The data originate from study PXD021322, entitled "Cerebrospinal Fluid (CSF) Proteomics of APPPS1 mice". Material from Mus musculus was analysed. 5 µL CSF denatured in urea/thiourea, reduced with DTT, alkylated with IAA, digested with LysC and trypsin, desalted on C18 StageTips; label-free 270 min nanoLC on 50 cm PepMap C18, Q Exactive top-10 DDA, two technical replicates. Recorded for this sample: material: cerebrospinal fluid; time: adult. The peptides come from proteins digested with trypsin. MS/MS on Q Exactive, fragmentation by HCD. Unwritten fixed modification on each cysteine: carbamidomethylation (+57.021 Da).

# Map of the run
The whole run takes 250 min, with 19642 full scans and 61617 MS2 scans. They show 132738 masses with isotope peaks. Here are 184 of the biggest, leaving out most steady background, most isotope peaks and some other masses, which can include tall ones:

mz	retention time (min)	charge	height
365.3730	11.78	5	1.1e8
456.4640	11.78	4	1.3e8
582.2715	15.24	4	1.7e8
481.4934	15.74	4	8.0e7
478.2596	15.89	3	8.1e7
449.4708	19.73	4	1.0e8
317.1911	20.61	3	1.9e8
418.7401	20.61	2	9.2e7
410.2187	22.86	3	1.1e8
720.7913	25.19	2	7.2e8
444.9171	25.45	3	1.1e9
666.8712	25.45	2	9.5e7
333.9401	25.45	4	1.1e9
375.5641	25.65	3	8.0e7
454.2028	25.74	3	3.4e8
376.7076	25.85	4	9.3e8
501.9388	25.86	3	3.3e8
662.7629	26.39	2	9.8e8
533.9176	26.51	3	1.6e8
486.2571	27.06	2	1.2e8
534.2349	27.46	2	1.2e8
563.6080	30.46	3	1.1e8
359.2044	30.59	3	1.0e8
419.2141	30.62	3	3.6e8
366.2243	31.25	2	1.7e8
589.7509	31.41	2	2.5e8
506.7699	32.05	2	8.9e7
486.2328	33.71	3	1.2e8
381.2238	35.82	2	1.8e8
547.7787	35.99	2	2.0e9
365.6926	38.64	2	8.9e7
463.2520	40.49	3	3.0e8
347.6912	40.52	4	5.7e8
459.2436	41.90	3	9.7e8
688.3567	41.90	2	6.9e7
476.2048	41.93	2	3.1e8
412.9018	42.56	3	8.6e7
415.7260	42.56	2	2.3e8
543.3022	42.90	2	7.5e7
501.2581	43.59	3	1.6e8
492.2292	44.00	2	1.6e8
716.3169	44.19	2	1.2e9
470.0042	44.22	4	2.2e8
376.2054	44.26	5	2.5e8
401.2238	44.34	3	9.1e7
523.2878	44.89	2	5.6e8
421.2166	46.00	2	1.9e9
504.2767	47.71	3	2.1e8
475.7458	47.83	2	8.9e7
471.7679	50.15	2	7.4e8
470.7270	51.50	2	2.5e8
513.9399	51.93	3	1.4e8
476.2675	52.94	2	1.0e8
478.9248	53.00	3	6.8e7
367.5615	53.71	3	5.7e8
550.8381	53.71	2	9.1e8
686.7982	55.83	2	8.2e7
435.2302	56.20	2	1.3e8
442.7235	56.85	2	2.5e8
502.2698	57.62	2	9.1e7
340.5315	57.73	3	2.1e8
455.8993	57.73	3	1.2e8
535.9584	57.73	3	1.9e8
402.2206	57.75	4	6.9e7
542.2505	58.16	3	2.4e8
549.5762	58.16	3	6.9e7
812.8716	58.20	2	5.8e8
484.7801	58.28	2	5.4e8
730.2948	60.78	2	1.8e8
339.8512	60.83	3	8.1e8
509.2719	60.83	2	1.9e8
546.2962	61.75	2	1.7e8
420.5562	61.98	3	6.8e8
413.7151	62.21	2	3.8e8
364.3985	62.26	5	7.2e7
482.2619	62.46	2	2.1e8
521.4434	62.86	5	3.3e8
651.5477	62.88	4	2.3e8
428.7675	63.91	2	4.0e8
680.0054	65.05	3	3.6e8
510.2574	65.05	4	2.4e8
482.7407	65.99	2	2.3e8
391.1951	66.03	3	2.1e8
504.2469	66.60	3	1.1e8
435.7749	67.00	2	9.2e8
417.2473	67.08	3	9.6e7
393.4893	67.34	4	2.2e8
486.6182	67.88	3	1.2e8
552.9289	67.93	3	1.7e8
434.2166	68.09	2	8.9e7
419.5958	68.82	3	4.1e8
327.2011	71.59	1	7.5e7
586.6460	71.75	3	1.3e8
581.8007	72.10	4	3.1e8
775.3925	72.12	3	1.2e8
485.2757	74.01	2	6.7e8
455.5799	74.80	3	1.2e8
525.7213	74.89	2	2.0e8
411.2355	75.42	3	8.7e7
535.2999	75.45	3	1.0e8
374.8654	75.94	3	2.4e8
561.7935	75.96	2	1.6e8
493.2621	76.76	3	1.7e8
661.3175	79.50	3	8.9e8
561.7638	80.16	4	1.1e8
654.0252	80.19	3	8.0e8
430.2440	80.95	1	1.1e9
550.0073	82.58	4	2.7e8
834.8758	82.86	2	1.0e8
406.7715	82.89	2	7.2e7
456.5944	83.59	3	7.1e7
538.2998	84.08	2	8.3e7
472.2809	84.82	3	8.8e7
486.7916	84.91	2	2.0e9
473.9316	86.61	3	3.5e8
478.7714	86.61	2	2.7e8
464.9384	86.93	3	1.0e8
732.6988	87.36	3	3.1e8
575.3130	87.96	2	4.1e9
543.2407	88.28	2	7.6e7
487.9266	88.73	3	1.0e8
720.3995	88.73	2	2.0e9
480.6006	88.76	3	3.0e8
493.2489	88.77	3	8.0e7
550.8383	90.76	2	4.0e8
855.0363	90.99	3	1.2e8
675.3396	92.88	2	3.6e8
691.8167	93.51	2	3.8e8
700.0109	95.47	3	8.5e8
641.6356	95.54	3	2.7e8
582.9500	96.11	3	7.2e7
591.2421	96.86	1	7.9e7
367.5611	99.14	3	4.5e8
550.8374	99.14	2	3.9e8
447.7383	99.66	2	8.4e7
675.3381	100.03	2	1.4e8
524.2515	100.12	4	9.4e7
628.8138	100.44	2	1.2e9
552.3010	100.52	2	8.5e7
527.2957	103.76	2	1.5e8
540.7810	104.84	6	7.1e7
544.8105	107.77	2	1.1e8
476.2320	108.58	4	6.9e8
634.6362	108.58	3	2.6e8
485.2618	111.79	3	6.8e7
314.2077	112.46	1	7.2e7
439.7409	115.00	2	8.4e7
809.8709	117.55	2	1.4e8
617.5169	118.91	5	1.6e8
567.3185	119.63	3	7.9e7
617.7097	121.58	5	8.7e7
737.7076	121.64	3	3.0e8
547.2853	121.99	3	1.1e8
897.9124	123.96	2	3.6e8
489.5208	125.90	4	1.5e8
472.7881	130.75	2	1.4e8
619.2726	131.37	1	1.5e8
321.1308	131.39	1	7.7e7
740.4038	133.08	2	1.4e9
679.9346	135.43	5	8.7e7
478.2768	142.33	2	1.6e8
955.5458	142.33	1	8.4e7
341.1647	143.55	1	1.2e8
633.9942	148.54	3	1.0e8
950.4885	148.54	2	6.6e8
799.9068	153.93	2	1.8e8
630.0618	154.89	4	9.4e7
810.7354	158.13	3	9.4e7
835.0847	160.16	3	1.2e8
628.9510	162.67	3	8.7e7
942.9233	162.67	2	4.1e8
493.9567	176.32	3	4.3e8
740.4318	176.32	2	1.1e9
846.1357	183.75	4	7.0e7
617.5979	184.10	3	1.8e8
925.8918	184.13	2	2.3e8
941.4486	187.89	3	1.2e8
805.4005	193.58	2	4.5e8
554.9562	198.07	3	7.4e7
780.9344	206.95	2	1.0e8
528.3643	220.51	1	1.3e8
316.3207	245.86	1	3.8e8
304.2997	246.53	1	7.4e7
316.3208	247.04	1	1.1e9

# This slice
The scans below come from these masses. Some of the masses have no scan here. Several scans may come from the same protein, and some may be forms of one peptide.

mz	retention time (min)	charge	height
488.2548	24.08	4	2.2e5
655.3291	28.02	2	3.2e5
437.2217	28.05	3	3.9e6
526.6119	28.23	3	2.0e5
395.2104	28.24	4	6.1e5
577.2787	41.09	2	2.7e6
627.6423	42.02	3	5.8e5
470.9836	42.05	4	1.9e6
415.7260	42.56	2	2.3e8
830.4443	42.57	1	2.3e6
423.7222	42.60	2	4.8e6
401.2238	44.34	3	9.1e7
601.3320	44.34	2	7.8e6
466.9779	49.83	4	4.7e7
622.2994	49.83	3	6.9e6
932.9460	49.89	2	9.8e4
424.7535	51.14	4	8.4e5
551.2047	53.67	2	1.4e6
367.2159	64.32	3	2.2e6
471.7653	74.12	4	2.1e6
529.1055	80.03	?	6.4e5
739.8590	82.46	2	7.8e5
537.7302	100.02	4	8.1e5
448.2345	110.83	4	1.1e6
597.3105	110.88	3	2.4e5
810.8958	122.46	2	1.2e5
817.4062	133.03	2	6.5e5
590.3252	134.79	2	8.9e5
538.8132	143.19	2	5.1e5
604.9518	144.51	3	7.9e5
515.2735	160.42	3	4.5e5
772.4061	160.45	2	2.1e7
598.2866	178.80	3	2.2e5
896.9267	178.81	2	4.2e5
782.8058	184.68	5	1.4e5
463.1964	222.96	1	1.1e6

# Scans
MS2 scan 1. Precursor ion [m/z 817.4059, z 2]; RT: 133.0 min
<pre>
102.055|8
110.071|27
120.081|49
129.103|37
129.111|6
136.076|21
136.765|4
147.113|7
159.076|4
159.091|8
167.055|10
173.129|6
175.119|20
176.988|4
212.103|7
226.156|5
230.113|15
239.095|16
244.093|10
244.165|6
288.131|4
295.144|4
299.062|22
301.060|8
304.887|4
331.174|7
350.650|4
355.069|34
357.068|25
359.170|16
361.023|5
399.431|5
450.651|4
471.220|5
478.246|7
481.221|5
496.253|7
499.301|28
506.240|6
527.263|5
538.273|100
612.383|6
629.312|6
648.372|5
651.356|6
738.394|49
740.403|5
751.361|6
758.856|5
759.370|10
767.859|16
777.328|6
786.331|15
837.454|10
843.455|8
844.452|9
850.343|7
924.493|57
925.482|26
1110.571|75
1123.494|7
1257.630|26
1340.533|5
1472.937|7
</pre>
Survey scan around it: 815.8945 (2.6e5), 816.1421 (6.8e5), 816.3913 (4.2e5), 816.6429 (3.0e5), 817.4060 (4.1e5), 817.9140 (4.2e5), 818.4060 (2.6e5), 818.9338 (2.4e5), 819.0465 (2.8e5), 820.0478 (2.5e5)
Likeliest peptide: AGTFFWSVSIPHER [0.90]
Source protein: Autotaxin (Enpp2, Q9R1E6)
Peak labels:
<pre>
102.055|8 immonium E
110.071|27 immonium H
120.081|49 immonium F
129.103|37 none
129.111|6 none
136.076|21 none
136.765|4 none
147.113|7 none
159.076|4 GT internal
159.091|8 immonium W
167.055|10 none
173.129|6 none
175.119|20 y1
176.988|4 none
212.103|7 b3-18
226.156|5 none
230.113|15 b3
239.095|16 none
244.093|10 none
244.165|6 none
288.131|4 none
295.144|4 FF internal
299.062|22 none
301.060|8 none
304.887|4 none
331.174|7 none
350.650|4 none
355.069|34 none
357.068|25 none
359.170|16 b4-18
361.023|5 none
399.431|5 none
450.651|4 none
471.220|5 none
478.246|7 none
481.221|5 FFW internal
496.253|7 none
499.301|28 none
506.240|6 b5-18
527.263|5 none
538.273|100 y4
612.383|6 none
629.312|6 y10(2+)
648.372|5 none
651.356|6 y5
738.394|49 y6
740.403|5 none
751.361|6 none
758.856|5 none
759.370|10 none
767.859|16 none
777.328|6 none
786.331|15 none
837.454|10 y7
843.455|8 none
844.452|9 none
850.343|7 none
924.493|57 y8
925.482|26 none
1110.571|75 y9
1123.494|7 none
1257.630|26 y10
1340.533|5 none
1472.937|7 none
</pre>

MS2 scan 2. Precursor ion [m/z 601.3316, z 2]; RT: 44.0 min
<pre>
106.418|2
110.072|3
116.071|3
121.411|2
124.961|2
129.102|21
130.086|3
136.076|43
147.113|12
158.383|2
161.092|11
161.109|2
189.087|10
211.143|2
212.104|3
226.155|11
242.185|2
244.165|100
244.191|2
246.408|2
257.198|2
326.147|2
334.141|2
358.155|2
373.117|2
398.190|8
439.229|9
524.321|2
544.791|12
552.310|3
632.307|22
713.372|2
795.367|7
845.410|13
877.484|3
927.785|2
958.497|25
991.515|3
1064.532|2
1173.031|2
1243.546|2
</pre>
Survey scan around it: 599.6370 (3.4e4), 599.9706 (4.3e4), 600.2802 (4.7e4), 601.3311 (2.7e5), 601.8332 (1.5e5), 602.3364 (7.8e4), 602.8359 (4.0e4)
Likeliest peptide: IPNNLKYDPK [0.99]
Source protein: Autotaxin (Enpp2, Q9R1E6)
Peak labels:
<pre>
106.418|2 none
110.072|3 none
116.071|3 none
121.411|2 none
124.961|2 none
129.102|21 y1-18
130.086|3 y1-17
136.076|43 immonium Y
147.113|12 y1
158.383|2 none
161.092|11 none
161.109|2 none
189.087|10 none
211.143|2 b2
212.104|3 PN internal
226.155|11 y2-18
242.185|2 LK internal
244.165|100 y2
244.191|2 none
246.408|2 none
257.198|2 none
326.147|2 PNN internal
334.141|2 none
358.155|2 none
373.117|2 none
398.190|8 none
439.229|9 b4
524.321|2 a5
544.791|12 y9(2+)
552.310|3 b5
632.307|22 none
713.372|2 none
795.367|7 none
845.410|13 none
877.484|3 y7
927.785|2 none
958.497|25 b8
991.515|3 y8
1064.532|2 none
1173.031|2 none
1243.546|2 none
</pre>

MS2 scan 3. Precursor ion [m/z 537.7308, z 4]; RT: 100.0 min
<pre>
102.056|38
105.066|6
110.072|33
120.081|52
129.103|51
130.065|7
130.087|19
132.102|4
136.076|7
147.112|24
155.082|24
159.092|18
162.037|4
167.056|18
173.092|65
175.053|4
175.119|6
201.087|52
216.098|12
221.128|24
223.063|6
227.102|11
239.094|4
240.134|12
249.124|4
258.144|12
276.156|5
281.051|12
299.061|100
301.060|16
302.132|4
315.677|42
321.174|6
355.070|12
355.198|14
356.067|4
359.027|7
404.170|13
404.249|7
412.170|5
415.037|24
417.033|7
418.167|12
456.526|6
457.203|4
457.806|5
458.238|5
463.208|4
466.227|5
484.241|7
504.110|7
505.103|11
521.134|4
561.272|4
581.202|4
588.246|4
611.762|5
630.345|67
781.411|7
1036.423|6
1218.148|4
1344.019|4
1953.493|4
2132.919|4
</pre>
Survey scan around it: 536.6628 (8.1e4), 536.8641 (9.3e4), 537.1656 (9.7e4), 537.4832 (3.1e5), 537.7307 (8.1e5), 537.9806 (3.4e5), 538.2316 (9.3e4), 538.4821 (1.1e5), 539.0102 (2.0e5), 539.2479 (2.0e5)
Likeliest peptide: no confident match

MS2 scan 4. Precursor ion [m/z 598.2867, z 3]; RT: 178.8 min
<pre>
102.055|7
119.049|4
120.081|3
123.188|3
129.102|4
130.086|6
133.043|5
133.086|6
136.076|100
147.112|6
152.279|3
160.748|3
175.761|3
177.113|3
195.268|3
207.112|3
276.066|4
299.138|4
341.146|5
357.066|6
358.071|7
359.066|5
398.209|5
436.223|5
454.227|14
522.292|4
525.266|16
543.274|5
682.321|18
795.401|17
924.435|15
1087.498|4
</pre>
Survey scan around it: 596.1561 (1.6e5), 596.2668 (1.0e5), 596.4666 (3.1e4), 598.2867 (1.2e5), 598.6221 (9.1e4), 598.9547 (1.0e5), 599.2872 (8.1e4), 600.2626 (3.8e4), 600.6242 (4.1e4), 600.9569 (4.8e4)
Likeliest peptide: EAGTLAYYEICDFLK [0.99]
Source protein: Chitinase-3-like protein 1 (Chi3l1, Q61362)
Peak labels:
<pre>
102.055|7 a1
119.049|4 none
120.081|3 immonium F
123.188|3 none
129.102|4 y1-18
130.086|6 y1-17
133.043|5 immonium C(cam)
133.086|6 none
136.076|100 immonium Y
147.112|6 y1
152.279|3 none
160.748|3 none
175.761|3 none
177.113|3 none
195.268|3 none
207.112|3 none
276.066|4 CD internal
299.138|4 none
341.146|5 b4-18
357.066|6 none
358.071|7 none
359.066|5 none
398.209|5 y6(2+)
436.223|5 none
454.227|14 b5-18
522.292|4 y4
525.266|16 b6-18
543.274|5 b6
682.321|18 y5
795.401|17 y6
924.435|15 y7
1087.498|4 y8
</pre>

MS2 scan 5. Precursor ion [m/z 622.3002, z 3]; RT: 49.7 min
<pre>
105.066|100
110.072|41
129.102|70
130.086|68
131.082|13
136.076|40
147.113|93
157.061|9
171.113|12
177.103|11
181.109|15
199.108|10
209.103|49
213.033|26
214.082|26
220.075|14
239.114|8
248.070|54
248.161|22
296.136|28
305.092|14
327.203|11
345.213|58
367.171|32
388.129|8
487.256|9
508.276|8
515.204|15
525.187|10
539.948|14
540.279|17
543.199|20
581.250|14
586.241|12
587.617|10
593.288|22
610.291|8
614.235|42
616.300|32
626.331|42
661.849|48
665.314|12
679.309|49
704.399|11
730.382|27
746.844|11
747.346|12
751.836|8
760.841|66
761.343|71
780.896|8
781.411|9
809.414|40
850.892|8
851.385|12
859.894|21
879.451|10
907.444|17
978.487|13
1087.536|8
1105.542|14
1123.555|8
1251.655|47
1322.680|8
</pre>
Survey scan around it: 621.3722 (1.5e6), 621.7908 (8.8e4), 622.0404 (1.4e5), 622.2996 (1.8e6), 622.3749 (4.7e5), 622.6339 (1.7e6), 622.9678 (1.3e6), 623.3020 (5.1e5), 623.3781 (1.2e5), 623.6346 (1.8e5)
Likeliest peptide: SCGTHAPYMRPVYPTK [0.99]
Source protein: Autotaxin (Enpp2, Q9R1E6)
Peak labels:
<pre>
105.066|100 none
110.072|41 immonium H
129.102|70 y1-18
130.086|68 y1-17
131.082|13 none
136.076|40 immonium Y
147.113|93 y1
157.061|9 none
171.113|12 PT-28 internal
177.103|11 none
181.109|15 HA-28 internal
199.108|10 PT internal
209.103|49 HA internal
213.033|26 none
214.082|26 none
220.075|14 a2
239.114|8 TH internal
248.070|54 b2
248.161|22 y2
296.136|28 GTH internal
305.092|14 b3
327.203|11 y3-18
345.213|58 y3
367.171|32 GTHA internal
388.129|8 b4-18
487.256|9 none
508.276|8 y4
515.204|15 a5
525.187|10 b5-18
539.948|14 y14(3+)
540.279|17 y14(3+) 13C
543.199|20 b5
581.250|14 b10(2+)
586.241|12 a6
587.617|10 none
593.288|22 y15(3+)
610.291|8 none
614.235|42 b6
616.300|32 parent-18(3+)
626.331|42 y10(2+)
661.849|48 y11(2+)
665.314|12 none
679.309|49 b12(2+)
704.399|11 y6
730.382|27 y12(2+)
746.844|11 none
747.346|12 none
751.836|8 b13-18(2+)
760.841|66 b13(2+)
761.343|71 b13(2+) 13C
780.896|8 y13(2+)
781.411|9 none
809.414|40 y14(2+)
850.892|8 b15-18(2+)
851.385|12 b15-17(2+)
859.894|21 b15(2+)
879.451|10 none
907.444|17 none
978.487|13 none
1087.536|8 none
1105.542|14 none
1123.555|8 none
1251.655|47 y10
1322.680|8 none
</pre>

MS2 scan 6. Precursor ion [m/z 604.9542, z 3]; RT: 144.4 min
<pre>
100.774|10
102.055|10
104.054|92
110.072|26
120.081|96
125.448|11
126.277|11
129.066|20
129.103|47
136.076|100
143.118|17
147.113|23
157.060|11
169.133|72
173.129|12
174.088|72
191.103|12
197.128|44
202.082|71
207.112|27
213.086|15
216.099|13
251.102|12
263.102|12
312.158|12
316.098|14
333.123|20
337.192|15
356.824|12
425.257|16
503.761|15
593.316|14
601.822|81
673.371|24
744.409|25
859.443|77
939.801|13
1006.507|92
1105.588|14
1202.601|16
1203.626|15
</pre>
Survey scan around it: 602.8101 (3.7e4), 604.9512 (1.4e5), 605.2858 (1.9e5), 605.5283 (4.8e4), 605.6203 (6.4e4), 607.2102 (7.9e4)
Likeliest peptide: NSMYDPVFDATFHLR [0.99]
Source protein: Autotaxin (Enpp2, Q9R1E6)
Peak labels:
<pre>
100.774|10 none
102.055|10 none
104.054|92 immonium M
110.072|26 immonium H
120.081|96 immonium F
125.448|11 none
126.277|11 none
129.066|20 none
129.103|47 none
136.076|100 immonium Y
143.118|17 none
147.113|23 none
157.060|11 none
169.133|72 PV-28 internal
173.129|12 none
174.088|72 a2
191.103|12 none
197.128|44 PV internal
202.082|71 b2
207.112|27 none
213.086|15 DP internal
216.099|13 none
251.102|12 none
263.102|12 FD internal
312.158|12 DPV internal
316.098|14 b3-17
333.123|20 b3
337.192|15 y5(2+)
356.824|12 none
425.257|16 y3
503.761|15 y8(2+)
593.316|14 y10-17(2+)
601.822|81 y10(2+)
673.371|24 y5
744.409|25 y6
859.443|77 y7
939.801|13 none
1006.507|92 y8
1105.588|14 y9
1202.601|16 none
1203.626|15 none
</pre>

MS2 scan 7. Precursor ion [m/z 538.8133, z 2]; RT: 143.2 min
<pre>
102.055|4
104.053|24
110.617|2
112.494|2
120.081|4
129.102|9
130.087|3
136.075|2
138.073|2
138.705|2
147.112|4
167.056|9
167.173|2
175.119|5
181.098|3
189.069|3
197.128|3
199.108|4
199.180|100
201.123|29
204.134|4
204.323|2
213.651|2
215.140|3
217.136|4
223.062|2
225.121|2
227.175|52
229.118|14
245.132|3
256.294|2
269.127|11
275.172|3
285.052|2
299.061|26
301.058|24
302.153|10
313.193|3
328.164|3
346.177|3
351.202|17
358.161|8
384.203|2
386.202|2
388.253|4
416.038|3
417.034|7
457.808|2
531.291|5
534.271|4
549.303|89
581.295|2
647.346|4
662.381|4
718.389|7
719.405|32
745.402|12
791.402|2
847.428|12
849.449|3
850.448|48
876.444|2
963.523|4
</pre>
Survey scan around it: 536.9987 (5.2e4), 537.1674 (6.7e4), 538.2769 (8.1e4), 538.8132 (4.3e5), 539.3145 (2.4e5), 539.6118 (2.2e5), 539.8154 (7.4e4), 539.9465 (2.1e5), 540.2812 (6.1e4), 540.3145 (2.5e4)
Likeliest peptide: LLMGIPTFGK [0.99]
Source protein: Chitinase-3-like protein 1 (Chi3l1, Q61362)
Peak labels:
<pre>
102.055|4 none
104.053|24 immonium M
110.617|2 none
112.494|2 none
120.081|4 immonium F
129.102|9 y1-18
130.087|3 y1-17
136.075|2 none
138.073|2 none
138.705|2 none
147.112|4 y1
167.056|9 none
167.173|2 none
175.119|5 none
181.098|3 PT-18 internal
189.069|3 MG internal
197.128|3 none
199.108|4 PT internal
199.180|100 a2
201.123|29 none
204.134|4 y2
204.323|2 none
213.651|2 none
215.140|3 none
217.136|4 LM-28 internal
223.062|2 none
225.121|2 none
227.175|52 b2
229.118|14 none
245.132|3 LM internal
256.294|2 none
269.127|11 none
275.172|3 none
285.052|2 none
299.061|26 none
301.058|24 none
302.153|10 LMG internal
313.193|3 none
328.164|3 PTF-18 internal
346.177|3 PTF internal
351.202|17 y3
358.161|8 none
384.203|2 none
386.202|2 none
388.253|4 none
416.038|3 none
417.034|7 none
457.808|2 none
531.291|5 y5-18
534.271|4 none
549.303|89 y5
581.295|2 none
647.346|4 none
662.381|4 y6
718.389|7 none
719.405|32 y7
745.402|12 none
791.402|2 none
847.428|12 none
849.449|3 none
850.448|48 y8
876.444|2 none
963.523|4 y9
</pre>
Probably mixed in: DLEALMLDR (2+, m/z 538.28): y1 (175.119) | b2 (229.118) | b3 (358.161) | y4 (534.271) | y6 (718.389) | y7 (847.428)

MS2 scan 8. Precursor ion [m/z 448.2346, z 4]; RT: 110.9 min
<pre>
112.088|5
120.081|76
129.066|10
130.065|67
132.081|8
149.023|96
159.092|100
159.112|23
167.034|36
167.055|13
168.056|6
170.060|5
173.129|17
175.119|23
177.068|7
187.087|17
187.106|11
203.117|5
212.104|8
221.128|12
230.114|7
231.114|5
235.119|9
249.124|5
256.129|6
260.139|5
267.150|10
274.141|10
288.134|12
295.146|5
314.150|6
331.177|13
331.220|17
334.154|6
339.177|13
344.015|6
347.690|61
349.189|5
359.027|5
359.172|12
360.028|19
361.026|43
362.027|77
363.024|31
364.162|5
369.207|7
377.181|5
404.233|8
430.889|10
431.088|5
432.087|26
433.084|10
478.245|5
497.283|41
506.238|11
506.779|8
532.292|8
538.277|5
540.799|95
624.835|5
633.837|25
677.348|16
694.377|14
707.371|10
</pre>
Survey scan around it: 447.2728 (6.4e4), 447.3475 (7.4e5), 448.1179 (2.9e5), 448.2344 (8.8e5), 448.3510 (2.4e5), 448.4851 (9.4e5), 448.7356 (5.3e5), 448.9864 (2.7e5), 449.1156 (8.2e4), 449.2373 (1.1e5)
Relative to scan 1, this peptide measures about 156.11 Da heavier. Shared peaks include scan 1's b3 and y1. Moved by the same mass, divided by the ion's charge: that scan's y4 to 694.377 (y5 here), y10(2+) to 707.371 (y11(2+) here).
Likeliest peptide: AGTFFWSVSIPHERR [0.99]
Source protein: Autotaxin (Enpp2, Q9R1E6)
Peak labels:
<pre>
112.088|5 immonium R-17
120.081|76 immonium F
129.066|10 b2
130.065|67 none
132.081|8 none
149.023|96 none
159.092|100 immonium W
159.112|23 SV-28 internal
167.034|36 none
167.055|13 none
168.056|6 none
170.060|5 none
173.129|17 none
175.119|23 y1
177.068|7 none
187.087|17 none
187.106|11 SV internal
203.117|5 none
212.104|8 b3-18
221.128|12 TF-28 internal
230.114|7 b3
231.114|5 TF-18 internal
235.119|9 PH internal
249.124|5 TF internal
256.129|6 SVS-18 internal
260.139|5 none
267.150|10 FF-28 internal
274.141|10 SVS internal
288.134|12 none
295.146|5 FF internal
314.150|6 none
331.177|13 none
331.220|17 y2
334.154|6 FW internal
339.177|13 y5-17(2+)
344.015|6 none
347.690|61 y5(2+)
349.189|5 a4
359.027|5 none
359.172|12 b4-18
360.028|19 none
361.026|43 none
362.027|77 none
363.024|31 none
364.162|5 PHE internal
369.207|7 none
377.181|5 b4
404.233|8 y6(2+)
430.889|10 none
431.088|5 none
432.087|26 none
433.084|10 none
478.245|5 none
497.283|41 y8(2+)
506.238|11 b5-18
506.779|8 none
532.292|8 none
538.277|5 none
540.799|95 y9(2+)
624.835|5 y10-18(2+)
633.837|25 y10(2+)
677.348|16 y5-17
694.377|14 y5
707.371|10 y11(2+)
</pre>

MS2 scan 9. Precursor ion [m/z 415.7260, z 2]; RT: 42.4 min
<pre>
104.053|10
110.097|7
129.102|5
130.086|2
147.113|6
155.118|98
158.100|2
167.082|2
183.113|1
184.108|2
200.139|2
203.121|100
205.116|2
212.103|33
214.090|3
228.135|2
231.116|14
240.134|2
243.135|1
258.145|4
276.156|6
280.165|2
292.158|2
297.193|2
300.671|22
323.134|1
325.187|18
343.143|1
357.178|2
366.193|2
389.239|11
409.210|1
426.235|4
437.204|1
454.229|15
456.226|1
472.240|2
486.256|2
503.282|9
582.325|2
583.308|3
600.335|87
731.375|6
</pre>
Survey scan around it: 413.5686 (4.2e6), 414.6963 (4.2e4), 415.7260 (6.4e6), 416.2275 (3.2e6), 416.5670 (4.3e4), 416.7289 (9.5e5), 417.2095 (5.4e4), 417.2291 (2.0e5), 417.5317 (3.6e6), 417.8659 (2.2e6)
Likeliest peptide: VMPNIEK [0.99]
Source protein: Autotaxin (Enpp2, Q9R1E6)
Peak labels:
<pre>
104.053|10 immonium M
110.097|7 none
129.102|5 y1-18
130.086|2 y1-17
147.113|6 y1
155.118|98 none
158.100|2 none
167.082|2 none
183.113|1 none
184.108|2 PN-28 internal
200.139|2 NI-28 internal
203.121|100 a2
205.116|2 none
212.103|33 PN internal
214.090|3 none
228.135|2 NI internal
231.116|14 b2
240.134|2 none
243.135|1 IE internal
258.145|4 y2-18
276.156|6 y2
280.165|2 none
292.158|2 y5-17(2+)
297.193|2 none
300.671|22 y5(2+)
323.134|1 none
325.187|18 PNI internal
343.143|1 MPN internal
357.178|2 NIE internal
366.193|2 y6(2+)
389.239|11 y3
409.210|1 none
426.235|4 none
437.204|1 none
454.229|15 PNIE internal
456.226|1 MPNI internal
472.240|2 none
486.256|2 y4-17
503.282|9 y4
582.325|2 y5-18
583.308|3 y5-17
600.335|87 y5
731.375|6 y6
</pre>

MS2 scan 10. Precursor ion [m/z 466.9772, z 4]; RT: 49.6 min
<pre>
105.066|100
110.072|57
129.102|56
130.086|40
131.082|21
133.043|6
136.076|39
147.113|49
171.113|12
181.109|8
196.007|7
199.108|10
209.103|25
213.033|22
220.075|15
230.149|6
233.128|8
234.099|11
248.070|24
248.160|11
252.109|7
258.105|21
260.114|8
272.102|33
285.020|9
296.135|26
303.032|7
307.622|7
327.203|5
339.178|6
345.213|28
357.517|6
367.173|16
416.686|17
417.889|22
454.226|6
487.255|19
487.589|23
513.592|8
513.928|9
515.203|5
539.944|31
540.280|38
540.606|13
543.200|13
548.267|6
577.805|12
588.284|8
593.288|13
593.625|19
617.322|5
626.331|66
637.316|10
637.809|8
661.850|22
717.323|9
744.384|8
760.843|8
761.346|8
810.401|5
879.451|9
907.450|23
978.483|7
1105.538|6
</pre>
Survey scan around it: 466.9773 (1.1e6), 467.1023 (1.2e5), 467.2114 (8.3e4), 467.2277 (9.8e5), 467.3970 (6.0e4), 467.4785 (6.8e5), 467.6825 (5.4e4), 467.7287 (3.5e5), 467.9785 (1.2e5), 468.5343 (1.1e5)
The same neutral mass as scan 5, in a different charge state and at about the same time. Shared peaks include scan 5's b13(2+), y1, y2, y3, y10(2+), y11(2+), y14(3+) and y15(3+).
Likeliest peptide: SCGTHAPYMRPVYPTK [0.99]
Source protein: Autotaxin (Enpp2, Q9R1E6)
Peak labels:
<pre>
105.066|100 none
110.072|57 immonium H
129.102|56 y1-18
130.086|40 y1-17
131.082|21 none
133.043|6 immonium C(cam)
136.076|39 immonium Y
147.113|49 y1
171.113|12 PT-28 internal
181.109|8 HA-28 internal
196.007|7 none
199.108|10 PT internal
209.103|25 HA internal
213.033|22 none
220.075|15 a2
230.149|6 y2-18
233.128|8 none
234.099|11 none
248.070|24 b2
248.160|11 y2
252.109|7 none
258.105|21 none
260.114|8 none
272.102|33 b5(2+)
285.020|9 none
296.135|26 GTH internal
303.032|7 none
307.622|7 b6(2+)
327.203|5 y3-18
339.178|6 none
345.213|28 y3
357.517|6 none
367.173|16 GTHA internal
416.686|17 none
417.889|22 y10(3+)
454.226|6 none
487.255|19 y12(3+)
487.589|23 y12(3+) 13C
513.592|8 none
513.928|9 none
515.203|5 a5
539.944|31 y14(3+)
540.280|38 y14(3+) 13C
540.606|13 none
543.200|13 b5
548.267|6 PYMR internal
577.805|12 y9(2+)
588.284|8 none
593.288|13 y15(3+)
593.625|19 y15(3+) 13C
617.322|5 y10-18(2+)
626.331|66 y10(2+)
637.316|10 none
637.809|8 none
661.850|22 y11(2+)
717.323|9 none
744.384|8 PYMRPV internal
760.843|8 b13(2+)
761.346|8 b13(2+) 13C
810.401|5 none
879.451|9 none
907.450|23 none
978.483|7 none
1105.538|6 none
</pre>

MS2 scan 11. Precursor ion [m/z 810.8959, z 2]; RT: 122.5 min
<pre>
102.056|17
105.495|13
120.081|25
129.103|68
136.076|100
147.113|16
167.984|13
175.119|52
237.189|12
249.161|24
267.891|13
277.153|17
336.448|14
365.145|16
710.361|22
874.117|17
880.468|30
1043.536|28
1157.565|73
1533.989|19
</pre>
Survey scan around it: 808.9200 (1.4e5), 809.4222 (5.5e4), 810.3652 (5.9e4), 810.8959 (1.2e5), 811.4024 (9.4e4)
Likeliest peptide: YSNVNYAVQYMIR [0.99]
Source protein: Chitinase-3-like protein 1 (Chi3l1, Q61362)
Peak labels:
<pre>
102.056|17 none
105.495|13 none
120.081|25 none
129.103|68 none
136.076|100 immonium Y
147.113|16 none
167.984|13 none
175.119|52 y1
237.189|12 none
249.161|24 none
267.891|13 none
277.153|17 none
336.448|14 none
365.145|16 b3
710.361|22 y5
874.117|17 none
880.468|30 y7
1043.536|28 y8
1157.565|73 y9
1533.989|19 none
</pre>

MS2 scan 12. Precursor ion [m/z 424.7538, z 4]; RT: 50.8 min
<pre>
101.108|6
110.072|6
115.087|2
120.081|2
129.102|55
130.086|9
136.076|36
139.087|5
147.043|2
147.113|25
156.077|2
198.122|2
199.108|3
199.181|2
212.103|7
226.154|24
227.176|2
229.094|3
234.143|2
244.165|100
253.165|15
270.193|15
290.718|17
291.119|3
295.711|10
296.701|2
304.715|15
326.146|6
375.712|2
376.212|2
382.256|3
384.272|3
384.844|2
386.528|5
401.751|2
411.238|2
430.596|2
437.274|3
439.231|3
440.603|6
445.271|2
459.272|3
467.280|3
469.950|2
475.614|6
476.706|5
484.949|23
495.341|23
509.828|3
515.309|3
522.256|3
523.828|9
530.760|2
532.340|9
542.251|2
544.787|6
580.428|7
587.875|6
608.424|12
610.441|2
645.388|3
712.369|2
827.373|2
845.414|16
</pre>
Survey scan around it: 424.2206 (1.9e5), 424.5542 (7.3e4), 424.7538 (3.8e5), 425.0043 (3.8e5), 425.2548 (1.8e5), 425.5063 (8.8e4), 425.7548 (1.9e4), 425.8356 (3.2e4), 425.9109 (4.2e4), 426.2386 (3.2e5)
Relative to scan 2, this peptide measures about 494.34 Da heavier. Recurring here: scan 2's y1, y2 and y9(2+).
Likeliest peptide: IRPKIPNNLKYDPK [0.99]
Source protein: Autotaxin (Enpp2, Q9R1E6)
Peak labels:
<pre>
101.108|6 immonium K
110.072|6 none
115.087|2 none
120.081|2 none
129.102|55 y1-18
130.086|9 y1-17
136.076|36 immonium Y
139.087|5 none
147.043|2 none
147.113|25 y1
156.077|2 none
198.122|2 none
199.108|3 none
199.181|2 none
212.103|7 PN internal
226.154|24 y2-18
227.176|2 none
229.094|3 NN internal
234.143|2 none
244.165|100 y2
253.165|15 b2-17
270.193|15 b2
290.718|17 none
291.119|3 none
295.711|10 b5-18(2+)
296.701|2 none
304.715|15 b5(2+)
326.146|6 PNN internal
375.712|2 none
376.212|2 none
382.256|3 RPK internal
384.272|3 none
384.844|2 none
386.528|5 none
401.751|2 b7-17(2+)
411.238|2 none
430.596|2 none
437.274|3 none
439.231|3 IPNN internal
440.603|6 none
445.271|2 none
459.272|3 none
467.280|3 b8(2+)
469.950|2 none
475.614|6 none
476.706|5 none
484.949|23 b12(3+)
495.341|23 b4
509.828|3 none
515.309|3 b9-17(2+)
522.256|3 y4
523.828|9 b9(2+)
530.760|2 none
532.340|9 none
542.251|2 none
544.787|6 y9(2+)
580.428|7 a5
587.875|6 b10(2+)
608.424|12 b5
610.441|2 none
645.388|3 none
712.369|2 none
827.373|2 none
845.414|16 none
</pre>

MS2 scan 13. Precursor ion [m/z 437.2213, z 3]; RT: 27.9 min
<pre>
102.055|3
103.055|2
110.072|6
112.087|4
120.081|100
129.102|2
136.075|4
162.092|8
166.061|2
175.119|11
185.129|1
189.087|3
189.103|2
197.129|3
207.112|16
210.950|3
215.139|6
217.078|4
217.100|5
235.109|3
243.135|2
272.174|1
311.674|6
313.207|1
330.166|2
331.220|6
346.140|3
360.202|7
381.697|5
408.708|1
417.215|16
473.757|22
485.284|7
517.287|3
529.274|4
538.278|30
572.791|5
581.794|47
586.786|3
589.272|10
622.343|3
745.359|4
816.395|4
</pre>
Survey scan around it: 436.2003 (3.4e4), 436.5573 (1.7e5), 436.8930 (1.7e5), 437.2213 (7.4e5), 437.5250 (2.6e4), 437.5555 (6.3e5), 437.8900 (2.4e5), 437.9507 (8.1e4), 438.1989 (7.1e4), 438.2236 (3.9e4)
Likeliest peptide: FSEIASNTERR [0.99]
Source protein: Chitinase-3-like protein 1 (Chi3l1, Q61362)
Peak labels:
<pre>
102.055|3 immonium E
103.055|2 none
110.072|6 none
112.087|4 immonium R-17
120.081|100 immonium F
129.102|2 none
136.075|4 none
162.092|8 none
166.061|2 none
175.119|11 y1
185.129|1 IA internal
189.087|3 none
189.103|2 none
197.129|3 none
207.112|16 a2
210.950|3 none
215.139|6 EI-28 internal
217.078|4 none
217.100|5 b2-18
235.109|3 b2
243.135|2 EI internal
272.174|1 none
311.674|6 none
313.207|1 y2-18
330.166|2 SEI internal
331.220|6 y2
346.140|3 b3-18
360.202|7 none
381.697|5 y6(2+)
408.708|1 none
417.215|16 y7(2+)
473.757|22 y8(2+)
485.284|7 none
517.287|3 none
529.274|4 y9-18(2+)
538.278|30 y9(2+)
572.791|5 y10-18(2+)
581.794|47 y10(2+)
586.786|3 none
589.272|10 none
622.343|3 none
745.359|4 y6-17
816.395|4 y7-17
</pre>

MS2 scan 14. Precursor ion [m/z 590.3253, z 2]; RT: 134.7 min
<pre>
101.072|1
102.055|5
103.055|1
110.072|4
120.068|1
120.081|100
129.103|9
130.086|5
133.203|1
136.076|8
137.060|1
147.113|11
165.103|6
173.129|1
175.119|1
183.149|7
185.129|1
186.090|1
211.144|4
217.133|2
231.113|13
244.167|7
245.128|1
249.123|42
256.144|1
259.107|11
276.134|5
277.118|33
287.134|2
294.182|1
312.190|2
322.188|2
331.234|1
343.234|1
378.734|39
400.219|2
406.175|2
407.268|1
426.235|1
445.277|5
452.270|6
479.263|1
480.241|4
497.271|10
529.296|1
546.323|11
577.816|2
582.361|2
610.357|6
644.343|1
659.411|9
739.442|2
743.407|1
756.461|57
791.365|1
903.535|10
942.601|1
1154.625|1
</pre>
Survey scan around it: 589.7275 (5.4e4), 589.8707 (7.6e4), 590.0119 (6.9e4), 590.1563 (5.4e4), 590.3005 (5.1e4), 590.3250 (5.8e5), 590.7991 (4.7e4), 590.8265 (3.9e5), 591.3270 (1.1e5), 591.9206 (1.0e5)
Likeliest peptide: EFFPLTNAIK [0.99]
Source protein: Chitinase-3-like protein 1 (Chi3l1, Q61362)
Peak labels:
<pre>
101.072|1 none
102.055|5 a1
103.055|1 none
110.072|4 none
120.068|1 none
120.081|100 immonium F
129.103|9 y1-18
130.086|5 y1-17
133.203|1 none
136.076|8 none
137.060|1 none
147.113|11 y1
165.103|6 none
173.129|1 none
175.119|1 none
183.149|7 PL-28 internal
185.129|1 AI internal
186.090|1 none
211.144|4 PL internal
217.133|2 FP-28 internal
231.113|13 none
244.167|7 none
245.128|1 FP internal
249.123|42 a2
256.144|1 none
259.107|11 b2-18
276.134|5 none
277.118|33 b2
287.134|2 TNA internal
294.182|1 PLT-18 internal
312.190|2 PLT internal
322.188|2 none
331.234|1 y3
343.234|1 none
378.734|39 y7(2+)
400.219|2 LTNA internal
406.175|2 b3-18
407.268|1 none
426.235|1 PLTN internal
445.277|5 y4
452.270|6 y8(2+)
479.263|1 none
480.241|4 none
497.271|10 PLTNA internal
529.296|1 y5-17
546.323|11 y5
577.816|2 none
582.361|2 none
610.357|6 PLTNAI internal
644.343|1 none
659.411|9 y6
739.442|2 none
743.407|1 none
756.461|57 y7
791.365|1 none
903.535|10 y8
942.601|1 none
1154.625|1 none
</pre>

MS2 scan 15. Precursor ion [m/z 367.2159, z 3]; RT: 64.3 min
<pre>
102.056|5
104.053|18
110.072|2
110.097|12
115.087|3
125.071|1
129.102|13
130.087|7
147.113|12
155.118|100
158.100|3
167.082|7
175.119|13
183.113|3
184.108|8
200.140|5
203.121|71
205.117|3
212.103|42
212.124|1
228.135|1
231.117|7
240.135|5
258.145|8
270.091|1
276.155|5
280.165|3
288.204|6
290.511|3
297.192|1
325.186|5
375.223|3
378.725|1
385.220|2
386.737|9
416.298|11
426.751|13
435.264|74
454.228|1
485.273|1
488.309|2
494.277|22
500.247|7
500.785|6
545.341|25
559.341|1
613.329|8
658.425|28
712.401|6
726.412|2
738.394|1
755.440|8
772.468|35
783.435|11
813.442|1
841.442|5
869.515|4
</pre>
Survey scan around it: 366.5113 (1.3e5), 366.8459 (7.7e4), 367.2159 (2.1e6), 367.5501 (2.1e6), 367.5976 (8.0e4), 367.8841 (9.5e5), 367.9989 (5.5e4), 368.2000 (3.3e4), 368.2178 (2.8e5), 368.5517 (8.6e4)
Compared with scan 9, this peptide measures about 269.19 Da heavier. Recurring here: that scan's b2. Moved by the same mass: that scan's y1 to 416.298 (y3 here), y2 to 545.341 (y4 here), y3 to 658.425 (y5 here), y4 to 772.468 (y6 here), y5 to 869.515 (y7 here).
Likeliest peptide: VMPNIEKLR [0.99]
Source protein: Autotaxin (Enpp2, Q9R1E6)
Peak labels:
<pre>
102.056|5 immonium E
104.053|18 immonium M
110.072|2 none
110.097|12 none
115.087|3 none
125.071|1 none
129.102|13 none
130.087|7 none
147.113|12 none
155.118|100 none
158.100|3 none
167.082|7 none
175.119|13 y1
183.113|3 none
184.108|8 PN-28 internal
200.140|5 y3-17(2+)
203.121|71 a2
205.117|3 none
212.103|42 PN internal
212.124|1 none
228.135|1 NI internal
231.117|7 b2
240.135|5 EK-18 internal
258.145|8 EK internal
270.091|1 none
276.155|5 none
280.165|3 none
288.204|6 y2
290.511|3 y7(3+)
297.192|1 none
325.186|5 PNI internal
375.223|3 none
378.725|1 none
385.220|2 none
386.737|9 y6(2+)
416.298|11 y3
426.751|13 y7-17(2+)
435.264|74 y7(2+)
454.228|1 PNIE internal
485.273|1 NIEK internal
488.309|2 none
494.277|22 none
500.247|7 none
500.785|6 y8(2+)
545.341|25 y4
559.341|1 none
613.329|8 none
658.425|28 y5
712.401|6 none
726.412|2 none
738.394|1 none
755.440|8 y6-17
772.468|35 y6
783.435|11 none
813.442|1 none
841.442|5 none
869.515|4 y7
</pre>

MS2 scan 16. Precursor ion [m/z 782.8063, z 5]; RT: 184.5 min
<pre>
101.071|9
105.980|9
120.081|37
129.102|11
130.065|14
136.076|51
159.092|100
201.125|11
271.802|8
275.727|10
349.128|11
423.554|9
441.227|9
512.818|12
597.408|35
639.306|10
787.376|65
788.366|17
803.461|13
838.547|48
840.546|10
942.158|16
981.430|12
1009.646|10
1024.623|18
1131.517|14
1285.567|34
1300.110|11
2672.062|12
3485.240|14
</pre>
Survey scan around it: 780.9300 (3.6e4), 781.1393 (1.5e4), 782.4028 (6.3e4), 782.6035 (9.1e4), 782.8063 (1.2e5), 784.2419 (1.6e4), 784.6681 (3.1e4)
Likeliest peptide: RILTILQWLSLPDNERPSVYAFYSEQPDFSGHK picked at isotope +3 [0.60] or something unlisted [0.40]
Source protein: Autotaxin (Enpp2, Q9R1E6), if the peptide is right
Peak labels:
<pre>
101.071|9 immonium Q
105.980|9 none
120.081|37 immonium F
129.102|11 y1-18
130.065|14 none
136.076|51 immonium Y
159.092|100 immonium W
201.125|11 LS internal
271.802|8 none
275.727|10 none
349.128|11 none
423.554|9 none
441.227|9 none
512.818|12 b8(2+)
597.408|35 b5
639.306|10 none
787.376|65 y7
788.366|17 none
803.461|13 none
838.547|48 b7
840.546|10 none
942.158|16 none
981.430|12 none
1009.646|10 none
1024.623|18 b8
1131.517|14 y10
1285.567|34 y22(2+)
1300.110|11 none
2672.062|12 none
3485.240|14 none
</pre>

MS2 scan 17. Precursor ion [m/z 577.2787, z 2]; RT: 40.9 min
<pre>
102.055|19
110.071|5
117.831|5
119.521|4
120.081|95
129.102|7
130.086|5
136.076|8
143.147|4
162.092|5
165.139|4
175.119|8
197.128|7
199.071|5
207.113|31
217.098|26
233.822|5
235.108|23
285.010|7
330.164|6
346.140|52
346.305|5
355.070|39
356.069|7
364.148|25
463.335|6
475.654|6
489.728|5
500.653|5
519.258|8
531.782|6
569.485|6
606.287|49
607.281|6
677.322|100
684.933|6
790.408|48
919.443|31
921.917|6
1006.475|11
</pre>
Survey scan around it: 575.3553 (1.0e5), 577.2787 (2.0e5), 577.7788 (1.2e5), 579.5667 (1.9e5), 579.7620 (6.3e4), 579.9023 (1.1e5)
Likeliest peptide: FSEIASNTER [0.99]
Source protein: Chitinase-3-like protein 1 (Chi3l1, Q61362)
Peak labels:
<pre>
102.055|19 immonium E
110.071|5 none
117.831|5 none
119.521|4 none
120.081|95 immonium F
129.102|7 none
130.086|5 none
136.076|8 none
143.147|4 none
162.092|5 none
165.139|4 none
175.119|8 y1
197.128|7 none
199.071|5 none
207.113|31 a2
217.098|26 b2-18
233.822|5 none
235.108|23 b2
285.010|7 none
330.164|6 y6-18(2+)
346.140|52 b3-18
346.305|5 none
355.070|39 none
356.069|7 none
364.148|25 b3
463.335|6 none
475.654|6 none
489.728|5 none
500.653|5 none
519.258|8 y4
531.782|6 none
569.485|6 none
606.287|49 y5
607.281|6 none
677.322|100 y6
684.933|6 none
790.408|48 y7
919.443|31 y8
921.917|6 none
1006.475|11 y9
</pre>

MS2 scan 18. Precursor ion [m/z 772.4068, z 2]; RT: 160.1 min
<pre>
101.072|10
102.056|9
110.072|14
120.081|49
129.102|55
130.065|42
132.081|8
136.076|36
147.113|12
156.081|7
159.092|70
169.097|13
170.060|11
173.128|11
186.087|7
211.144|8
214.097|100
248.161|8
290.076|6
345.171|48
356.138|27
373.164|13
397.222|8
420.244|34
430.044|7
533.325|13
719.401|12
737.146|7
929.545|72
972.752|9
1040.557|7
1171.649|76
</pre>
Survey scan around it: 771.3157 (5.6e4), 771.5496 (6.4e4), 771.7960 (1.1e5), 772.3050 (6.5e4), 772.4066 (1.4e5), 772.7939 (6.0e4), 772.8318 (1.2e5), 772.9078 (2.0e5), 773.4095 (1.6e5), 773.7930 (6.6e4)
Likeliest peptide: WWGGQPLWITATK [0.99]
Source protein: Autotaxin (Enpp2, Q9R1E6)
Peak labels:
<pre>
101.072|10 immonium Q
102.056|9 none
110.072|14 none
120.081|49 none
129.102|55 y1-18
130.065|42 none
132.081|8 none
136.076|36 none
147.113|12 y1
156.081|7 none
159.092|70 immonium W
169.097|13 none
170.060|11 none
173.128|11 none
186.087|7 GQ internal
211.144|8 PL internal
214.097|100 none
248.161|8 y2
290.076|6 none
345.171|48 a2
356.138|27 none
373.164|13 b2
397.222|8 PLW internal
420.244|34 y4
430.044|7 none
533.325|13 y5
719.401|12 y6
737.146|7 none
929.545|72 y8
972.752|9 none
1040.557|7 none
1171.649|76 y11
</pre>

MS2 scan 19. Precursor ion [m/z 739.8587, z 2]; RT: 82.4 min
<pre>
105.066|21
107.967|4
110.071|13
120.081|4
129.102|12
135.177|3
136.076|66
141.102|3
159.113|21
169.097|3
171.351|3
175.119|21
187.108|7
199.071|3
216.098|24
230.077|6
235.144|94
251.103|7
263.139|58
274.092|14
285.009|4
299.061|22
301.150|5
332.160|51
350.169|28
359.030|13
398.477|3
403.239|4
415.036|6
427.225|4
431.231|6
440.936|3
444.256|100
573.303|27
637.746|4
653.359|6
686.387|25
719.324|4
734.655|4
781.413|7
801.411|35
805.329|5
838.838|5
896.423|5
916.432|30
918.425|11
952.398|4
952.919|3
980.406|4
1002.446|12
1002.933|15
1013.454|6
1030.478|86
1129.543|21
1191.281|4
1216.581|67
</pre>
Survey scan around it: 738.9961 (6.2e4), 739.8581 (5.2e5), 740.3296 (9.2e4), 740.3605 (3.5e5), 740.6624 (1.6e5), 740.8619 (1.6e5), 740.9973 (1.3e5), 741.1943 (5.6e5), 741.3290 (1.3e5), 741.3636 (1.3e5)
Likeliest peptide: VYSVNDDLEPATR [0.99]
Source protein: Expressed sequence AI182371 (AI182371, A2AS37)
Peak labels:
<pre>
105.066|21 none
107.967|4 none
110.071|13 none
120.081|4 none
129.102|12 none
135.177|3 none
136.076|66 immonium Y
141.102|3 PA-28 internal
159.113|21 SV-28 internal
169.097|3 PA internal
171.351|3 none
175.119|21 y1
187.108|7 SV internal
199.071|3 none
216.098|24 none
230.077|6 ND internal
235.144|94 a2
251.103|7 YS internal
263.139|58 b2
274.092|14 none
285.009|4 none
299.061|22 none
301.150|5 SVN internal
332.160|51 b3-18
350.169|28 b3
359.030|13 none
398.477|3 none
403.239|4 none
415.036|6 none
427.225|4 y4-17
431.231|6 b4-18
440.936|3 none
444.256|100 y4
573.303|27 y5
637.746|4 none
653.359|6 none
686.387|25 y6
719.324|4 none
734.655|4 none
781.413|7 none
801.411|35 y7
805.329|5 none
838.838|5 none
896.423|5 none
916.432|30 y8
918.425|11 none
952.398|4 none
952.919|3 none
980.406|4 none
1002.446|12 none
1002.933|15 none
1013.454|6 y9-17
1030.478|86 y9
1129.543|21 y10
1191.281|4 none
1216.581|67 y11
</pre>

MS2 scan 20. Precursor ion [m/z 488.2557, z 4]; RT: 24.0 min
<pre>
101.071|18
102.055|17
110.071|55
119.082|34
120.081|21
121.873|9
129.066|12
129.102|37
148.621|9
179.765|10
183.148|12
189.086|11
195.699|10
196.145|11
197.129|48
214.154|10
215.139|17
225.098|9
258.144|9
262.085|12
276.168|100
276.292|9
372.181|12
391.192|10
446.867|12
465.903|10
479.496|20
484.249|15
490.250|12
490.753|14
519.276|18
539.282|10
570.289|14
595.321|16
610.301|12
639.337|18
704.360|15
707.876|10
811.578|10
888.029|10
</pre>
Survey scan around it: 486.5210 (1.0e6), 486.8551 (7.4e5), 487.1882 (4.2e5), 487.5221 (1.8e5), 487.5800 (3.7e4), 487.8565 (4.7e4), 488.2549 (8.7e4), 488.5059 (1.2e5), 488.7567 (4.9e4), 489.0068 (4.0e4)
Likeliest peptide: QITGHHSPLFQGQKDTR [0.90]
Source protein: Chitinase-3-like protein 1 (Chi3l1, Q61362)
Peak labels:
<pre>
101.071|18 a1
102.055|17 none
110.071|55 immonium H
119.082|34 none
120.081|21 immonium F
121.873|9 none
129.066|12 none
129.102|37 none
148.621|9 none
179.765|10 none
183.148|12 none
189.086|11 none
195.699|10 none
196.145|11 none
197.129|48 IT-18 internal
214.154|10 a2
215.139|17 IT internal
225.098|9 HS internal
258.144|9 none
262.085|12 none
276.168|100 y2
276.292|9 none
372.181|12 b7-18(2+)
391.192|10 y3
446.867|12 none
465.903|10 none
479.496|20 none
484.249|15 none
490.250|12 y8(2+)
490.753|14 y8(2+) 13C
519.276|18 b5-18
539.282|10 none
570.289|14 y15(3+)
595.321|16 y10(2+)
610.301|12 none
639.337|18 none
704.360|15 y6
707.876|10 none
811.578|10 none
888.029|10 none
</pre>

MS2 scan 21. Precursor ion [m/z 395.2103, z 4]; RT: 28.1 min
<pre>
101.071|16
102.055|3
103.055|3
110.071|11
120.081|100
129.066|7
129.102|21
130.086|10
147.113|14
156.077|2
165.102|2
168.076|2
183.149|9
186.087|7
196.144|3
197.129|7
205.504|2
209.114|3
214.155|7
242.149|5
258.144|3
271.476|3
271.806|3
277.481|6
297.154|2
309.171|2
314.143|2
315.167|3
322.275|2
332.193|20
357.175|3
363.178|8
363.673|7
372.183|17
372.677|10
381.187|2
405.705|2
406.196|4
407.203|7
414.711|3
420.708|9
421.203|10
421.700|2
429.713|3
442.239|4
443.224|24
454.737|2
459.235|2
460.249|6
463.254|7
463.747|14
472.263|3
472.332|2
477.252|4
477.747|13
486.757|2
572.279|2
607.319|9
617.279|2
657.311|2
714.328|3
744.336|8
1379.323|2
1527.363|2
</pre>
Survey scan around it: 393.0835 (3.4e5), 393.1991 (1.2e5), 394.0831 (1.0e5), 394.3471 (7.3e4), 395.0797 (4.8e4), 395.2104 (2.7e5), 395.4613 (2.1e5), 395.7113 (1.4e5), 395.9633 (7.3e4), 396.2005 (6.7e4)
Likeliest peptide: QITGHHSPLFQGQK [0.99]
Source protein: Chitinase-3-like protein 1 (Chi3l1, Q61362)
Peak labels:
<pre>
101.071|16 a1
102.055|3 none
103.055|3 none
110.071|11 immonium H
120.081|100 immonium F
129.066|7 none
129.102|21 y1-18
130.086|10 y1-17
147.113|14 y1
156.077|2 none
165.102|2 none
168.076|2 none
183.149|9 none
186.087|7 QG internal
196.144|3 none
197.129|7 none
205.504|2 none
209.114|3 none
214.155|7 a2
242.149|5 b2
258.144|3 y2-17
271.476|3 none
271.806|3 none
277.481|6 none
297.154|2 none
309.171|2 none
314.143|2 QGQ internal
315.167|3 y3-17
322.275|2 none
332.193|20 y3
357.175|3 none
363.178|8 none
363.673|7 none
372.183|17 b7-18(2+)
372.677|10 b7-17(2+)
381.187|2 b7(2+)
405.705|2 none
406.196|4 none
407.203|7 none
414.711|3 none
420.708|9 b8-18(2+)
421.203|10 b8-17(2+)
421.700|2 none
429.713|3 b8(2+)
442.239|4 y4-18
443.224|24 y4-17
454.737|2 none
459.235|2 none
460.249|6 y4
463.254|7 none
463.747|14 none
472.263|3 none
472.332|2 none
477.252|4 b9-18(2+)
477.747|13 b9-17(2+)
486.757|2 none
572.279|2 none
607.319|9 y5
617.279|2 none
657.311|2 b6-17
714.328|3 none
744.336|8 b7-17
1379.323|2 none
1527.363|2 none
</pre>

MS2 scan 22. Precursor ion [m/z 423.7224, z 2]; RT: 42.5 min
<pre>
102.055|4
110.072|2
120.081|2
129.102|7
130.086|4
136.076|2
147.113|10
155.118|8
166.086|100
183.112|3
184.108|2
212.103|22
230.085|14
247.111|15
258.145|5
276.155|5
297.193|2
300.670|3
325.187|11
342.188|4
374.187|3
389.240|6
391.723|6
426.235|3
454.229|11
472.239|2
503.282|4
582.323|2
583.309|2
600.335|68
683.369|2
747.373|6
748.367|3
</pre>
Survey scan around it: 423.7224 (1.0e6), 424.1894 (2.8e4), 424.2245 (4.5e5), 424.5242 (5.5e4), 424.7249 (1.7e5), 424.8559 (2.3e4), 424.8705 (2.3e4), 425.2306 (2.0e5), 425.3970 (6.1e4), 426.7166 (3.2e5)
Compared with scan 9, the neutral mass is about 15.99 Da heavier. The peaks in common include that scan's y1, y2, y3, y4, y5 and y5(2+). Moved by the same mass, divided by the ion's charge: scan 9's b2 to 247.111, y6 to 747.373, y6(2+) to 374.187.
Likeliest peptide: VM(ox)PNIEK [0.99]
Source protein: Autotaxin (Enpp2, Q9R1E6)
Peak labels:
<pre>
102.055|4 immonium E
110.072|2 none
120.081|2 none
129.102|7 y1-18
130.086|4 y1-17
136.076|2 none
147.113|10 y1
155.118|8 none
166.086|100 none
183.112|3 b2-64
184.108|2 none
212.103|22 none
230.085|14 none
247.111|15 b2
258.145|5 y2-18
276.155|5 y2
297.193|2 none
300.670|3 y5(2+)
325.187|11 PNI internal
342.188|4 y6-64(2+)
374.187|3 y6(2+)
389.240|6 y3
391.723|6 parent-64(2+)
426.235|3 none
454.229|11 PNIE internal
472.239|2 none
503.282|4 y4
582.323|2 y5-18
583.309|2 y5-17
600.335|68 y5
683.369|2 y6-64
747.373|6 y6
748.367|3 none
</pre>

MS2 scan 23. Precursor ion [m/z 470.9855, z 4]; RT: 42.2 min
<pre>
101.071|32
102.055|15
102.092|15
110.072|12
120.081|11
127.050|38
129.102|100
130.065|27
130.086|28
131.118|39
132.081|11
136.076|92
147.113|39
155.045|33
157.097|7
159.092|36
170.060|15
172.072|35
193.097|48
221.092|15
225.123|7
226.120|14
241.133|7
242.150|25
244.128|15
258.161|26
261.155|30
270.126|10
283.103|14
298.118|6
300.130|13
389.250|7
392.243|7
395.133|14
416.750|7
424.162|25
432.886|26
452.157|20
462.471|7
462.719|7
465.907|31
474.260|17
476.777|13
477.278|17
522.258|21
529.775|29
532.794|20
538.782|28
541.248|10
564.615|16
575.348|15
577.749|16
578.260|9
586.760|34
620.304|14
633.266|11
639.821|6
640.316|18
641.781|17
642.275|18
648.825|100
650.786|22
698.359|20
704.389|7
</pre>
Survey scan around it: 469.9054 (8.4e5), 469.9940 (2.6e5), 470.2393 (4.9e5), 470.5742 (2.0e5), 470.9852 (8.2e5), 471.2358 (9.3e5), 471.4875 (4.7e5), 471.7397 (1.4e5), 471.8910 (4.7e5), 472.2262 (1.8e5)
Likeliest peptide: GNQWVGYEDKESVKNK [0.99]
Source protein: Chitinase-3-like protein 1 (Chi3l1, Q61362)
Peak labels:
<pre>
101.071|32 immonium Q
102.055|15 immonium E
102.092|15 none
110.072|12 none
120.081|11 none
127.050|38 none
129.102|100 y1-18
130.065|27 none
130.086|28 y1-17
131.118|39 none
132.081|11 none
136.076|92 immonium Y
147.113|39 y1
155.045|33 b2-17
157.097|7 VG internal
159.092|36 immonium W
170.060|15 none
172.072|35 b2
193.097|48 GY-28 internal
221.092|15 GY internal
225.123|7 none
226.120|14 none
241.133|7 none
242.150|25 none
244.128|15 y2-17
258.161|26 none
261.155|30 y2
270.126|10 none
283.103|14 b3-17
298.118|6 none
300.130|13 b3
389.250|7 y3
392.243|7 none
395.133|14 none
416.750|7 y7(2+)
424.162|25 none
432.886|26 y11(3+)
452.157|20 none
462.471|7 none
462.719|7 none
465.907|31 y12(3+)
474.260|17 y8(2+)
476.777|13 none
477.278|17 none
522.258|21 none
529.775|29 y9-18(2+)
532.794|20 none
538.782|28 y9(2+)
541.248|10 none
564.615|16 none
575.348|15 y5
577.749|16 none
578.260|9 none
586.760|34 none
620.304|14 none
633.266|11 none
639.821|6 y11-18(2+)
640.316|18 y11-17(2+)
641.781|17 none
642.275|18 none
648.825|100 y11(2+)
650.786|22 none
698.359|20 y12(2+)
704.389|7 y6
</pre>

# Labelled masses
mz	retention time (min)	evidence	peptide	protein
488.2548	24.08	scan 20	QITGHHSPLFQGQKDTR	Chi3l1
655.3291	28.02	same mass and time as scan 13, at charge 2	FSEIASNTERR	Chi3l1
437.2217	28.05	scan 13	FSEIASNTERR	Chi3l1
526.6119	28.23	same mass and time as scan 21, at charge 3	QITGHHSPLFQGQK	Chi3l1
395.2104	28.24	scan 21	QITGHHSPLFQGQK	Chi3l1
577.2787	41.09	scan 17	FSEIASNTER	Chi3l1
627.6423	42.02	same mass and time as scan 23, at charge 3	GNQWVGYEDKESVKNK	Chi3l1
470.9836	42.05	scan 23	GNQWVGYEDKESVKNK	Chi3l1
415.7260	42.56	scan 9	VMPNIEK	Enpp2
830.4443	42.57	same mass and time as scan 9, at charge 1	VMPNIEK	Enpp2
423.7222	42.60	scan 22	VM(ox)PNIEK	Enpp2
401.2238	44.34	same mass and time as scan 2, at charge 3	IPNNLKYDPK	Enpp2
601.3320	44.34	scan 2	IPNNLKYDPK	Enpp2
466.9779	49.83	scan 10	SCGTHAPYMRPVYPTK	Enpp2
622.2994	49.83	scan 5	SCGTHAPYMRPVYPTK	Enpp2
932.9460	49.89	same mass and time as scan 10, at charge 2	SCGTHAPYMRPVYPTK	Enpp2
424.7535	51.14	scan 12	IRPKIPNNLKYDPK	Enpp2
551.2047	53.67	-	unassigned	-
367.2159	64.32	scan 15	VMPNIEKLR	Enpp2
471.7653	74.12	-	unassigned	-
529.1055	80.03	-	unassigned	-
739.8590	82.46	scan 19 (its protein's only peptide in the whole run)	VYSVNDDLEPATR	Expressed sequence AI182371 (A2AS37) (rests on one peptide)
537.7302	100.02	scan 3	unassigned	-
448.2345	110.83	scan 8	AGTFFWSVSIPHERR	Enpp2
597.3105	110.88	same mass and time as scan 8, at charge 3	AGTFFWSVSIPHERR	Enpp2
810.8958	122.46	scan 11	YSNVNYAVQYMIR	Chi3l1
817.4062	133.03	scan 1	AGTFFWSVSIPHER	Enpp2
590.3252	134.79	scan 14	EFFPLTNAIK	Chi3l1
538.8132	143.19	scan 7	LLMGIPTFGK	Chi3l1
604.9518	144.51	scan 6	NSMYDPVFDATFHLR	Enpp2
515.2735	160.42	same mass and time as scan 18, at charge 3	WWGGQPLWITATK	Enpp2
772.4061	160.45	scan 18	WWGGQPLWITATK	Enpp2
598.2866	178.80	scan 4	EAGTLAYYEICDFLK	Chi3l1
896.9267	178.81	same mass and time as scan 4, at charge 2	EAGTLAYYEICDFLK	Chi3l1
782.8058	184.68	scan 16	RILTILQWLSLPDNERPSVYAFYSEQPDFSGHK picked at isotope +3 (uncertain)	Enpp2, if the peptide is right
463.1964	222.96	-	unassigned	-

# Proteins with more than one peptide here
- Scans 1, 2, 5, 6, 8, 9, 10, 12, 15, 18 and 22: 9 peptides of Autotaxin (Enpp2, Q9R1E6). These scans cover residues 184-208, 230-244, 253-265, 270-284 and 392-405 of its 862 residues. Scan 16 may belong here too.
- Scans 4, 7, 11, 13, 14, 17, 20, 21 and 23: 9 peptides of Chitinase-3-like protein 1 (Chi3l1, Q61362). These scans cover residues 115-125, 223-239, 243-255, 263-272, 299-313, 331-346 and 376-385 of its 389 residues.